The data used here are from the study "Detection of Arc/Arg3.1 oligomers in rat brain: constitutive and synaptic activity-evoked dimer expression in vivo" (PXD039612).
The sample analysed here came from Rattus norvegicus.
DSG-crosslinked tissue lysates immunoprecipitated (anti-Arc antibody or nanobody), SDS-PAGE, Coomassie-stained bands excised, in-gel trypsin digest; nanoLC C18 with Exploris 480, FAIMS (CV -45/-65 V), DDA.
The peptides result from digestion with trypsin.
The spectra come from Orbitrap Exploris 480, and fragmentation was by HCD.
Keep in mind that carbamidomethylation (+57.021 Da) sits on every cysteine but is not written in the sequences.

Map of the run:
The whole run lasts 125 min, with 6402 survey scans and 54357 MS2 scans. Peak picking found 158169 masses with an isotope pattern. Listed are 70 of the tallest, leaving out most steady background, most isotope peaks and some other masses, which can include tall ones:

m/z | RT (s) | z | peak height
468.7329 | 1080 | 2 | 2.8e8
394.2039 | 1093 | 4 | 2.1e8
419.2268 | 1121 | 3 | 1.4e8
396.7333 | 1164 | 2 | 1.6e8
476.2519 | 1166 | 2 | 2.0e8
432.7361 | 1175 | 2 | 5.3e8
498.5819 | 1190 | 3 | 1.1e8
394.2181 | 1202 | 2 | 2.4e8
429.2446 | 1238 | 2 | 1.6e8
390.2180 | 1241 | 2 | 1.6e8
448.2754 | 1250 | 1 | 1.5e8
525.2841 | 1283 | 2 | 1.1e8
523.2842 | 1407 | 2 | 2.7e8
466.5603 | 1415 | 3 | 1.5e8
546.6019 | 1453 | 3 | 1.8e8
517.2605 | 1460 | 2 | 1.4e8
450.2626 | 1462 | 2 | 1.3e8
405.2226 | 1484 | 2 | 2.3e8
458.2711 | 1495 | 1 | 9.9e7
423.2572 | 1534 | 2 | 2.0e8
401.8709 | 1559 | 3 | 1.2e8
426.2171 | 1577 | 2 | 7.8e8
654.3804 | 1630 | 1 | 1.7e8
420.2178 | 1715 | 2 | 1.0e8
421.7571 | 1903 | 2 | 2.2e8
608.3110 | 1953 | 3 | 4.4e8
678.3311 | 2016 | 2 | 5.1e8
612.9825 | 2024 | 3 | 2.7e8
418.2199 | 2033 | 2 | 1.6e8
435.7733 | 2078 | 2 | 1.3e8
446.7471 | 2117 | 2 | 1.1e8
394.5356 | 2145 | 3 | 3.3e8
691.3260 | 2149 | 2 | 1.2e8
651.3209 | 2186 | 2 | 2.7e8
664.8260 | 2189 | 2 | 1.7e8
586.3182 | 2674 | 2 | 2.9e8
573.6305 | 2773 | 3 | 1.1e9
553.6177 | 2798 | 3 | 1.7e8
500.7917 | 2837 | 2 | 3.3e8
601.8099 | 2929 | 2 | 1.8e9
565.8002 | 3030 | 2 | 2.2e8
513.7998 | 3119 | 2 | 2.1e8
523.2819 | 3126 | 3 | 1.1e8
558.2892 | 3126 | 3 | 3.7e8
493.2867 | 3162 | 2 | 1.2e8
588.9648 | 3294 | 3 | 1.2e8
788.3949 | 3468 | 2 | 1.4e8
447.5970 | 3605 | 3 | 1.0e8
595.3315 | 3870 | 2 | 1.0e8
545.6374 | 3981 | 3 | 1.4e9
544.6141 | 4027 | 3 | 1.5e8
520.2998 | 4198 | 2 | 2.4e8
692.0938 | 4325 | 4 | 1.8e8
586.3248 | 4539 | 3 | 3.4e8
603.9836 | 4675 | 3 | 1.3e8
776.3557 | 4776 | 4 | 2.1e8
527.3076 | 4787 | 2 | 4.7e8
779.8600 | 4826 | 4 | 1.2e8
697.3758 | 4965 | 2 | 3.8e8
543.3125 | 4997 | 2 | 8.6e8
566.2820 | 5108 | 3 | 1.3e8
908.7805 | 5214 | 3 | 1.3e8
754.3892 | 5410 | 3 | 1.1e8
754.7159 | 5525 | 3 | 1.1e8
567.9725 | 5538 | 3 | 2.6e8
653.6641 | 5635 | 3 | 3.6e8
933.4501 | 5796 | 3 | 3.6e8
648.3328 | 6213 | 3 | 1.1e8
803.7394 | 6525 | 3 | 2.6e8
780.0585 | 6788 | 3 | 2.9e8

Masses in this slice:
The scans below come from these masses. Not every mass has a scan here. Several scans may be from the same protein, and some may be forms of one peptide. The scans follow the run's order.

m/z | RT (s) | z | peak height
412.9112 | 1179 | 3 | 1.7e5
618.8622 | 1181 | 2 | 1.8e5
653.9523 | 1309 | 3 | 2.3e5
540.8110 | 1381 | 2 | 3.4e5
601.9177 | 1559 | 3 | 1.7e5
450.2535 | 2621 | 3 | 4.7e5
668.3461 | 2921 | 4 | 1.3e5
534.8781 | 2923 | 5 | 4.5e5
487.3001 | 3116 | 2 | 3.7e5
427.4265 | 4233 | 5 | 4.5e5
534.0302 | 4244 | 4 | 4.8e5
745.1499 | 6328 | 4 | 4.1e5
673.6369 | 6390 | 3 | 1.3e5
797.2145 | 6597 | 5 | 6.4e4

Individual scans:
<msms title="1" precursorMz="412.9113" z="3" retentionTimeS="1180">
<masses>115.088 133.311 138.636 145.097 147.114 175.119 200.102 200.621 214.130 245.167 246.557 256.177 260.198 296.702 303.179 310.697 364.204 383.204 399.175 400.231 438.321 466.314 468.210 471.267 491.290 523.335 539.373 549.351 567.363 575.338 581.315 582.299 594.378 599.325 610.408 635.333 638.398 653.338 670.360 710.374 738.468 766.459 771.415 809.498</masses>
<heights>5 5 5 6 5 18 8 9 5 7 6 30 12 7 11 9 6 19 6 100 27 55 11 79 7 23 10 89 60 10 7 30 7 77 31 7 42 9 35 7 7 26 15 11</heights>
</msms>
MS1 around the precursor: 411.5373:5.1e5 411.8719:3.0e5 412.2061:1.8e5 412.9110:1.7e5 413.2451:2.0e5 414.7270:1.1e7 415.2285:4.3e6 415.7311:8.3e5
Call: RVPLTAQAPQR, 99%
Source protein: Protein phosphatase 1F (Ppm1f, Q9WVR7)
Peaks accounted for: 175.119: y1; 303.179: y2; 400.231: y3; 200.621: y3++; 471.267: y4; 599.325: y5; 670.360: y6; 771.415: y7; 256.177: b2; 466.314: b4; 567.363: b5; 638.398: b6; 766.459: b7; 383.204: y3-NH3; 582.299: y5-NH3; 653.338: y6-NH3; 549.351: b5-H2O; 310.697: b6-H2O++; 438.321: a4; 610.408: a6; 200.102: internal-AQ

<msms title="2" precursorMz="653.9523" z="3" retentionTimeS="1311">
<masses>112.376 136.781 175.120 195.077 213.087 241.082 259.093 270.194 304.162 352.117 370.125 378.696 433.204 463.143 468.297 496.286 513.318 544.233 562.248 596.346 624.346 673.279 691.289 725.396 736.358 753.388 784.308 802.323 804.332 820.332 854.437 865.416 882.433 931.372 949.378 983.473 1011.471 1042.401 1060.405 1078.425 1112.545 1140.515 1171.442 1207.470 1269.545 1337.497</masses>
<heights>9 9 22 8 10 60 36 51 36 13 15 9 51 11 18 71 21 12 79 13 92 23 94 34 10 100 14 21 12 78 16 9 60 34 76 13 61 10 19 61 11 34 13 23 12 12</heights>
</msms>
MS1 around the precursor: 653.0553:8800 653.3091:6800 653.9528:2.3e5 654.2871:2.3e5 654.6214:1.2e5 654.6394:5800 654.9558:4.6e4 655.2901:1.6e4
Call: RLPEQEEEEEEEEER, 99%
Source protein: Protein phosphatase 1F (Ppm1f, Q9WVR7)
Peaks accounted for: 175.120: y1; 304.162: y2; 433.204: y3; 562.248: y4; 691.289: y5; 820.332: y6; 949.378: y7; 1078.425: y8; 1207.470: y9; 270.194: b2; 496.286: b4; 624.346: b5; 753.388: b6; 882.433: b7; 1011.471: b8; 1140.515: b9; 1269.545: b10; 544.233: y4-H2O; 673.279: y5-H2O; 802.323: y6-H2O; 931.372: y7-H2O; 1060.405: y8-H2O; 736.358: b6-NH3; 865.416: b7-NH3; 725.396: a6; 854.437: a7; 983.473: a8; 241.082: internal-EE-H2O; 259.093: internal-EE

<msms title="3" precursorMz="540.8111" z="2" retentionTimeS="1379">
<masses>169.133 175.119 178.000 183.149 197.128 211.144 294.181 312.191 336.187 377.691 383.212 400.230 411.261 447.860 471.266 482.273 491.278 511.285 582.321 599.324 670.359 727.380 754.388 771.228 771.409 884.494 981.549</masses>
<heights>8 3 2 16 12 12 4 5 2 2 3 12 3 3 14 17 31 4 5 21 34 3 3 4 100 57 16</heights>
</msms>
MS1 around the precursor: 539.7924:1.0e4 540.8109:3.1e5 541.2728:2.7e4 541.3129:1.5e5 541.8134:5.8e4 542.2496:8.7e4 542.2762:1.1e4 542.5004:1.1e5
Against scan 1, this peptide measures about 156.10 Da lighter. Recurring here: scan 1's y1, y3, y4, y5, y6 and y7. Moved by the same mass: that scan's b5 to 411.261 (b4 here).
Call: VPLTAQAPQR, 99%
Source protein: Protein phosphatase 1F (Ppm1f, Q9WVR7)
Peaks accounted for: 175.119: y1; 400.230: y3; 471.266: y4; 599.324: y5; 670.359: y6; 771.409: y7; 884.494: y8; 981.549: y9; 491.278: y9++; 197.128: b2; 411.261: b4; 754.388: y7-NH3; 377.691: y7-NH3++; 482.273: y9-H2O++; 169.133: a2; 183.149: internal-PL-CO; 211.144: internal-PL; 294.181: internal-PLT-H2O; 312.191: internal-PLT; 511.285: internal-PLTAQ; 582.321: internal-PLTAQA

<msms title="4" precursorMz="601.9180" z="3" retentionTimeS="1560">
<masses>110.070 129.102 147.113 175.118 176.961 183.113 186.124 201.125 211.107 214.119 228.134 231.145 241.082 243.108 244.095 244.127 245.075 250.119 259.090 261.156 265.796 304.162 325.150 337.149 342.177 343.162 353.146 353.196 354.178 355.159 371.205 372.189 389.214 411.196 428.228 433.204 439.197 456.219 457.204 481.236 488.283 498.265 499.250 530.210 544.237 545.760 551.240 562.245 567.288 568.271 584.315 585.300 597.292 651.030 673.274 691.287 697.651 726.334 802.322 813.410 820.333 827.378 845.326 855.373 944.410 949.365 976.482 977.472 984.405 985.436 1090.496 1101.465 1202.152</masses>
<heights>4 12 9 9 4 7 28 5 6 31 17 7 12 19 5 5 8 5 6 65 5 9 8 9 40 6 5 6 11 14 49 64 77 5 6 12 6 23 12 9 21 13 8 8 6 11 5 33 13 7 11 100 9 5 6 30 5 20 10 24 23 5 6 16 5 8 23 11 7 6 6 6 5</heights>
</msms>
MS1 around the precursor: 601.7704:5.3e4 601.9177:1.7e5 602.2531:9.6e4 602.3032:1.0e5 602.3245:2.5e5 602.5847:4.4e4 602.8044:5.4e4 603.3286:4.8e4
Compared with scan 2, the neutral mass is about 156.10 Da lighter. Shared peaks include that scan's y1, y2, y3, y4, y5, y6 and y7. Shifted by that mass: scan 2's b6 to 597.292 (b5 here), b7 to 726.334 (b6 here), b8 to 855.373 (b7 here), b9 to 984.405 (b8 here).
Call: LPEQEEEEEEEEER, 99%
Source protein: Protein phosphatase 1F (Ppm1f, Q9WVR7)
Peaks accounted for: 175.118: y1; 304.162: y2; 433.204: y3; 562.245: y4; 691.287: y5; 820.333: y6; 949.365: y7; 597.292: b5; 726.334: b6; 855.373: b7; 984.405: b8; 544.237: y4-H2O; 673.274: y5-H2O; 337.149: y5-H2O++; 802.322: y6-H2O; 827.378: a7

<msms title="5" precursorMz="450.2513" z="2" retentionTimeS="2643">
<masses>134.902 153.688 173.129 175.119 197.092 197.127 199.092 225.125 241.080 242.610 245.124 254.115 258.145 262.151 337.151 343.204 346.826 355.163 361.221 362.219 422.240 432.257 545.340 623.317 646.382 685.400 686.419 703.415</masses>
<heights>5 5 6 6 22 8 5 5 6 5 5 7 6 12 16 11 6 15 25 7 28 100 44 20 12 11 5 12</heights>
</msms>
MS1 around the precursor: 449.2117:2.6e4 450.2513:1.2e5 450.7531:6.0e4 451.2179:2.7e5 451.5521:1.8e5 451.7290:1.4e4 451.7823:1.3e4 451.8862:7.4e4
Call: VN[Ammonia-loss]GTLAVSR, 75%
Source protein: Protein phosphatase 1F (Ppm1f, Q9WVR7), if the peptide is right
Peaks accounted for: 175.119: y1; 262.151: y2; 361.221: y3; 432.257: y4; 545.340: y5; 646.382: y6; 703.415: y7; 197.092: b2; 254.115: b3; 355.163: b4; 245.124: y2-NH3; 343.204: y3-H2O; 685.400: y7-H2O; 337.151: b4-H2O; 258.145: internal-AVS

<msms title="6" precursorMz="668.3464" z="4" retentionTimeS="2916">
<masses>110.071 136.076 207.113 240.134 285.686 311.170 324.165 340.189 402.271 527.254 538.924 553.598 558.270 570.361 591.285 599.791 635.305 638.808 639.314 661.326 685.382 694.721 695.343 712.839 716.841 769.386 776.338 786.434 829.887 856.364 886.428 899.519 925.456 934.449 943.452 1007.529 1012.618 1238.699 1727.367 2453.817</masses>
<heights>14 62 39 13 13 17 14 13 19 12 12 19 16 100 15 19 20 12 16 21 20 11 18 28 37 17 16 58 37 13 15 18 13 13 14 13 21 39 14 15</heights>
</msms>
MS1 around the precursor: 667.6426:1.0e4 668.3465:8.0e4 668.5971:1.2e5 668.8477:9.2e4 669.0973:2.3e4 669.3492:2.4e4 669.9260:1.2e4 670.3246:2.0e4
Call: YASVHVHTNASHQPELLTDPAAALK, 90%
Source protein: Protein phosphatase 1F (Ppm1f, Q9WVR7)
Peaks accounted for: 402.271: y4; 570.361: y6; 285.686: y6++; 685.382: y7; 786.434: y8; 899.519: y9; 1012.618: y10; 1238.699: y12; 1007.529: y19++; 558.270: b5; 716.841: b13++; 829.887: b15++; 553.598: b15+++; 886.428: b16++; 591.285: b16+++; 639.314: b6-H2O; 934.449: b17-NH3++; 207.113: a2; 240.134: internal-PAA; 311.170: internal-PAAA; 324.165: internal-SVH; 340.189: internal-PEL; 110.071: imm. H; 136.076: imm. Y

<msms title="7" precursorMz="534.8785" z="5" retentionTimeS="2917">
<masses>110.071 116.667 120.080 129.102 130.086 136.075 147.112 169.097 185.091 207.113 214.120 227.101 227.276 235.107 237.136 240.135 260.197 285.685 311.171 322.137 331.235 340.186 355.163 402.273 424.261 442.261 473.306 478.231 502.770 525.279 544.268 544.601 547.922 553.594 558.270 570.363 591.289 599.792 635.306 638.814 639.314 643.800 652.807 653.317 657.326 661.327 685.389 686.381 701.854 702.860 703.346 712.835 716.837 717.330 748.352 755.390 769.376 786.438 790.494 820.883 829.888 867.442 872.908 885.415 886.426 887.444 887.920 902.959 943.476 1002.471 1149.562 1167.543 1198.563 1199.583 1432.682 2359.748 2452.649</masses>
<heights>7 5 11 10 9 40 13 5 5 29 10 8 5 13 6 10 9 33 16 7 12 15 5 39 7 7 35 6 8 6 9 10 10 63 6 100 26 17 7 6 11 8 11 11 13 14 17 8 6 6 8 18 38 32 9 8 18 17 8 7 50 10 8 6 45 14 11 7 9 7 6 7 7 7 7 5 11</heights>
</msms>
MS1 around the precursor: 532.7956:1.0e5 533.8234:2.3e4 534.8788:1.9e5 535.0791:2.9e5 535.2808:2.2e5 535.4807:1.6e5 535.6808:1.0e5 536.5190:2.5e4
The same neutral mass as scan 6, at another charge and at about the same time. Shared peaks include that scan's b15+++, b16++, b16+++, y4, y6, y6++, y7 and y8.
Call: YASVHVHTNASHQPELLTDPAAALK, 99%
Source protein: Protein phosphatase 1F (Ppm1f, Q9WVR7)
Peaks accounted for: 147.112: y1; 260.197: y2; 331.235: y3; 402.273: y4; 473.306: y5; 570.363: y6; 285.685: y6++; 685.389: y7; 786.438: y8; 235.107: b2; 322.137: b3; 558.270: b5; 657.326: b6; 1167.543: b11; 652.807: b12++; 1432.682: b13; 716.837: b13++; 478.231: b13+++; 829.888: b15++; 553.594: b15+++; 886.426: b16++; 591.289: b16+++; 129.102: y1-H2O; 130.086: y1-NH3; 639.314: b6-H2O; 1149.562: b11-H2O; 643.800: b12-H2O++; 820.883: b15-H2O++; 207.113: a2; 169.097: internal-PA; 214.120: internal-AAA; 227.101: internal-PE; 237.136: internal-VH; 240.135: internal-PAA; 311.171: internal-PAAA; 340.186: internal-PEL; 355.163: internal-QPE; 110.071: imm. H; 136.075: imm. Y

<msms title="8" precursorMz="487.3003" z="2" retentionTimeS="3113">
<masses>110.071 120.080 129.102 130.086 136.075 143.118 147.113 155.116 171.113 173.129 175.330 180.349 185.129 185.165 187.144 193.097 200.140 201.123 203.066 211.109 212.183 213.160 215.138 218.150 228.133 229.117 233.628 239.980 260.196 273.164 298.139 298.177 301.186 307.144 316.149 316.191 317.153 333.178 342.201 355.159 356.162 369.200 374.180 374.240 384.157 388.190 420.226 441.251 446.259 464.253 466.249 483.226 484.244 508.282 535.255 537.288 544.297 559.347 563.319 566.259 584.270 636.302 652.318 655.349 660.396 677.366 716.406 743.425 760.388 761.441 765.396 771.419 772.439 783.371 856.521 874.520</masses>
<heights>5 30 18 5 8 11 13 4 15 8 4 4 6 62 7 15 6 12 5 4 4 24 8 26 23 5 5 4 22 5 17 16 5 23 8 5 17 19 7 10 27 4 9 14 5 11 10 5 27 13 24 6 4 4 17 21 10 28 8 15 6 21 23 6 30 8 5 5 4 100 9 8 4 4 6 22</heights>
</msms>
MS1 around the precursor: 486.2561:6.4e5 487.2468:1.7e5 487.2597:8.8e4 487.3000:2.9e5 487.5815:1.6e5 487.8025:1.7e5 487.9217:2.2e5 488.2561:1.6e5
Call: VLTTLLDAK, 99%
Source protein: Protein phosphatase 1F (Ppm1f, Q9WVR7)
Peaks accounted for: 147.113: y1; 218.150: y2; 333.178: y3; 446.259: y4; 559.347: y5; 660.396: y6; 761.441: y7; 874.520: y8; 213.160: b2; 129.102: y1-H2O; 130.086: y1-NH3; 200.140: y2-H2O; 201.123: y2-NH3; 316.149: y3-NH3; 743.425: y7-H2O; 856.521: y8-H2O; 185.165: a2; 342.201: internal-LLD

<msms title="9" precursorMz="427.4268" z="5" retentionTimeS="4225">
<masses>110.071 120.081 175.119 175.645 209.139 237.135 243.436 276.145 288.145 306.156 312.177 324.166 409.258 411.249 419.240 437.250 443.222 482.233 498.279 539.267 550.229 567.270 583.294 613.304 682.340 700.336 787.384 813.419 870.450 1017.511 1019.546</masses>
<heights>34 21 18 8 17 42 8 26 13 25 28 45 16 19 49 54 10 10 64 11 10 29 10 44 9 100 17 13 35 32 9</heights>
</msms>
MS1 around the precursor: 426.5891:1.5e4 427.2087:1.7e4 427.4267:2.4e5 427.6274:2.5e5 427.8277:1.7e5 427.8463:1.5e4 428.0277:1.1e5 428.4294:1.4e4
Call: HVSLPAFNHLFGLSDSVHR, 99%
Source protein: Protein phosphatase 1F (Ppm1f, Q9WVR7)
Peaks accounted for: 175.119: y1; 312.177: y2; 411.249: y3; 498.279: y4; 613.304: y5; 700.336: y6; 813.419: y7; 870.450: y8; 1017.511: y9; 237.135: b2; 324.166: b3; 437.250: b4; 306.156: b3-H2O; 419.240: b4-H2O; 209.139: a2; 409.258: a4; 567.270: internal-PAFNH; 110.071: imm. H; 120.081: imm. F

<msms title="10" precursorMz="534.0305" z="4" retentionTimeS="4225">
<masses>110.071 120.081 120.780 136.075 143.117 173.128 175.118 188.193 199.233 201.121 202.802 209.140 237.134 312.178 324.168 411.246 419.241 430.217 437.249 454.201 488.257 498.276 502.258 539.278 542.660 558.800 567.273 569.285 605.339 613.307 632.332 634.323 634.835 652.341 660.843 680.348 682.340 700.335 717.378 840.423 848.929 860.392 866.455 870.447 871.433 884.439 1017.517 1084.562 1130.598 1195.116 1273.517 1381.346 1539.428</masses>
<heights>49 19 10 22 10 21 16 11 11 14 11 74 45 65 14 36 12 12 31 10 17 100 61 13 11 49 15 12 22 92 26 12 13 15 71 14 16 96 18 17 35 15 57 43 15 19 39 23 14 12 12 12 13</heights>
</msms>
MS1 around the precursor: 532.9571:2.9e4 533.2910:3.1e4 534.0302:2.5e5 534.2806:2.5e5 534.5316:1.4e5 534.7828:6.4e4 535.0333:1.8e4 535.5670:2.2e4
Same neutral mass as scan 9, in a different charge state and at about the same time. Shared peaks include scan 9's y1, y2, y3, y4, y5, y6, y8 and y9.
Call: HVSLPAFNHLFGLSDSVHR, 99%
Source protein: Protein phosphatase 1F (Ppm1f, Q9WVR7)
Peaks accounted for: 175.118: y1; 312.178: y2; 411.246: y3; 498.276: y4; 613.307: y5; 700.335: y6; 870.447: y8; 1017.517: y9; 1130.598: y10; 634.323: y11++; 848.929: y15++; 237.134: b2; 324.168: b3; 437.249: b4; 605.339: b6; 866.455: b8; 502.258: b9++; 558.800: b10++; 632.332: b11++; 660.843: b12++; 717.378: b13++; 840.423: y15-NH3++; 419.241: b4-H2O; 652.341: b12-NH3++; 209.140: a2; 173.128: internal-SL-CO; 201.121: internal-SL; 680.348: internal-PAFNHL; 110.071: imm. H; 120.081: imm. F

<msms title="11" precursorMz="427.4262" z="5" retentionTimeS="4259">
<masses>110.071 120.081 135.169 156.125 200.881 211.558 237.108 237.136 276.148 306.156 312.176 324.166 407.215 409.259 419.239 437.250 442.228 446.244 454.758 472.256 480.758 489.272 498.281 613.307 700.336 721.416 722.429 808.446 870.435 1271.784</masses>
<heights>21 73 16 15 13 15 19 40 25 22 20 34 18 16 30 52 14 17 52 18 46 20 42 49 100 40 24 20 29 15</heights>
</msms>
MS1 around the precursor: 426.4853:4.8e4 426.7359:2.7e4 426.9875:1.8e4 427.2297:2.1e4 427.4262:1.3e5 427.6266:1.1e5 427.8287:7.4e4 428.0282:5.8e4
The same neutral mass as scan 10, at another charge. Shared peaks include scan 10's b2, b3, b4, y2, y4, y5, y6 and y8.
Call: HVSLPAFNHLFGLSDSVHR, 99%
Source protein: Protein phosphatase 1F (Ppm1f, Q9WVR7)
Peaks accounted for: 312.176: y2; 498.281: y4; 613.307: y5; 700.336: y6; 407.215: y7++; 870.435: y8; 237.136: b2; 324.166: b3; 437.250: b4; 306.156: b3-H2O; 419.239: b4-H2O; 110.071: imm. H; 120.081: imm. F

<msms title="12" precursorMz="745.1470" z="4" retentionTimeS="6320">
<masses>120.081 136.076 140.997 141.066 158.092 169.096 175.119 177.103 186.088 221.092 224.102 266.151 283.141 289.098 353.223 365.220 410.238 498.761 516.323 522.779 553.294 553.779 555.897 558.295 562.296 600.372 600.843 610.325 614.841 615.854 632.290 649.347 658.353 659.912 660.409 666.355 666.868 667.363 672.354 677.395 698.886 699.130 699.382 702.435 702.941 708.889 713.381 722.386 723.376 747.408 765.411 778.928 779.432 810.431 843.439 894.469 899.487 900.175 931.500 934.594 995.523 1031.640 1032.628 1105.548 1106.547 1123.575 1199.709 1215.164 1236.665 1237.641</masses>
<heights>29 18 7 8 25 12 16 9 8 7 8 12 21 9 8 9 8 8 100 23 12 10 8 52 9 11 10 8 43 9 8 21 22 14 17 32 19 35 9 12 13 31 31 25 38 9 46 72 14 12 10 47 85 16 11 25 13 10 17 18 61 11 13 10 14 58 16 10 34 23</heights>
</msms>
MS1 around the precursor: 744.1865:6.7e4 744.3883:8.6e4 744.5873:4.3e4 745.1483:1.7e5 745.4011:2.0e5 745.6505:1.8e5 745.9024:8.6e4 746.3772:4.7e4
Call: NAPPAVAAAVTHEAISQLLQTDLSEFKR, 90%
Source protein: Protein phosphatase 1F (Ppm1f, Q9WVR7)
Peaks accounted for: 175.119: y1; 666.355: y5; 779.432: y6; 894.469: y7; 995.523: y8; 1123.575: y9; 562.296: y9++; 1236.665: y10; 672.354: y17+++; 931.500: y26+++; 186.088: b2; 283.141: b3; 1105.548: y9-H2O; 1106.547: y9-NH3; 553.294: y9-H2O++; 553.779: y9-NH3++; 610.325: y10-NH3++; 666.868: y11-NH3++; 158.092: a2; 266.151: internal-APP; 365.220: internal-PPAV; 410.238: internal-PAVAA; 120.081: imm. F

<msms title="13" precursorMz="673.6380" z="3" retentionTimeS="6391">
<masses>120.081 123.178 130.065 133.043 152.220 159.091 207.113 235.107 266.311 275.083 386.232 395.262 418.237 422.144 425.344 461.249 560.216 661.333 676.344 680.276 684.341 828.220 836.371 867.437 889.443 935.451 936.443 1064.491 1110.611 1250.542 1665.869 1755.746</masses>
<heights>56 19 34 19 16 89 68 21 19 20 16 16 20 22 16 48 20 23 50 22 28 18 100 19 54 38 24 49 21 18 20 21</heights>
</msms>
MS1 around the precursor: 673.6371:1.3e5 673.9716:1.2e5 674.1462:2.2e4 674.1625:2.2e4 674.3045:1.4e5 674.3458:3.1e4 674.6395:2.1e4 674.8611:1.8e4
Call: SFFNCLWEVCSQWQK, 99%
Source protein: Protein phosphatase 1F (Ppm1f, Q9WVR7)
Peaks accounted for: 461.249: y3; 676.344: y5; 836.371: y6; 935.451: y7; 1064.491: y8; 1250.542: y9; 235.107: b2; 207.113: a2; 120.081: imm. F; 133.043: imm. C(cam); 159.091: imm. W

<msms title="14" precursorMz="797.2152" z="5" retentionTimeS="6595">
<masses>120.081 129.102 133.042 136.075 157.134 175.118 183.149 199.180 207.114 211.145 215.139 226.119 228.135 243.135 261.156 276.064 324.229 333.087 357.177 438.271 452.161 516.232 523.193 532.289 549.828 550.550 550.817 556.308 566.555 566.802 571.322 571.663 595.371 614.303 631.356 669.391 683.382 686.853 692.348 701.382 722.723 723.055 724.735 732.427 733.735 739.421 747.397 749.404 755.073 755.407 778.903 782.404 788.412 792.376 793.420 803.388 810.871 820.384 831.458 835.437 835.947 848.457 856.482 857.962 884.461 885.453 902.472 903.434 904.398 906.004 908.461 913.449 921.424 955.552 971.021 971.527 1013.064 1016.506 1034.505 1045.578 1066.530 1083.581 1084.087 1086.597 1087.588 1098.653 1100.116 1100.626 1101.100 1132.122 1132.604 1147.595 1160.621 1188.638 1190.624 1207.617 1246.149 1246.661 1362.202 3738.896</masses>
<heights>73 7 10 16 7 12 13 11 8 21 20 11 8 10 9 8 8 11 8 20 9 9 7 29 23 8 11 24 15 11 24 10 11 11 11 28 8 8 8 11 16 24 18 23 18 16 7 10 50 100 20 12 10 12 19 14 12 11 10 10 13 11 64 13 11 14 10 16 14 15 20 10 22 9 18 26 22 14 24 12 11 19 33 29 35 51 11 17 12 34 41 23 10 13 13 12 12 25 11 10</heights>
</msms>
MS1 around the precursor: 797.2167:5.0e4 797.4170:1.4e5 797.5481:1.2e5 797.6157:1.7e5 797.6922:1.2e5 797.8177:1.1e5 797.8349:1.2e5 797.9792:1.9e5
Call: ELTGLEDYLLLACDGFFDVVPHHEIPGLVHGHLLR, 99%
Source protein: Protein phosphatase 1F (Ppm1f, Q9WVR7)
Peaks accounted for: 175.118: y1; 595.371: y5; 732.427: y6; 1098.653: y10; 549.828: y10++; 739.421: y13++; 856.482: y15++; 571.322: y15+++; 906.004: y16++; 955.552: y17++; 1013.064: y18++; 1086.597: y19++; 724.735: y19+++; 1188.638: y21++; 1246.149: y22++; 884.461: y23+++; 243.135: b2; 921.424: b8; 1034.505: b9; 1147.595: b10; 1016.506: b9-H2O; 215.139: a2; 333.087: internal-CDG; 614.303: internal-PHHEI; 120.081: imm. F; 133.042: imm. C(cam); 136.075: imm. Y; 1246.661: y22++ iso1

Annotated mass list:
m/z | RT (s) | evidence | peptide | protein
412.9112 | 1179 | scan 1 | RVPLTAQAPQR | Ppm1f
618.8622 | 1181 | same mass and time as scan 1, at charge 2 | RVPLTAQAPQR | Ppm1f
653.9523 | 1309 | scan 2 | RLPEQEEEEEEEEER | Ppm1f
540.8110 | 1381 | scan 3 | VPLTAQAPQR | Ppm1f
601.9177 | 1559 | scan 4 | LPEQEEEEEEEEER | Ppm1f
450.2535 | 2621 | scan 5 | VN[Ammonia-loss]GTLAVSR (uncertain) | Ppm1f, if the peptide is right
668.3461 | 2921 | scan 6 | YASVHVHTNASHQPELLTDPAAALK | Ppm1f
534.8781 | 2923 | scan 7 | YASVHVHTNASHQPELLTDPAAALK | Ppm1f
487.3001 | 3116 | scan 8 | VLTTLLDAK | Ppm1f
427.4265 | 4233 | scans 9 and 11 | HVSLPAFNHLFGLSDSVHR | Ppm1f
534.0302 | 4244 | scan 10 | HVSLPAFNHLFGLSDSVHR | Ppm1f
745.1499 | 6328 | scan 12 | NAPPAVAAAVTHEAISQLLQTDLSEFKR | Ppm1f
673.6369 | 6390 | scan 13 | SFFNCLWEVCSQWQK | Ppm1f
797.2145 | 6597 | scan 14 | ELTGLEDYLLLACDGFFDVVPHHEIPGLVHGHLLR | Ppm1f

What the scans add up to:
- Scans 1, 2, 3, 4, 6, 7, 8, 9, 10, 11, 12, 13 and 14: 10 peptides of Protein phosphatase 1F (Ppm1f, Q9WVR7). These scans cover residues 69-119, 124-149, 169-187, 204-228 and 343-377 of its 450 residues. Scan 5 may belong here too.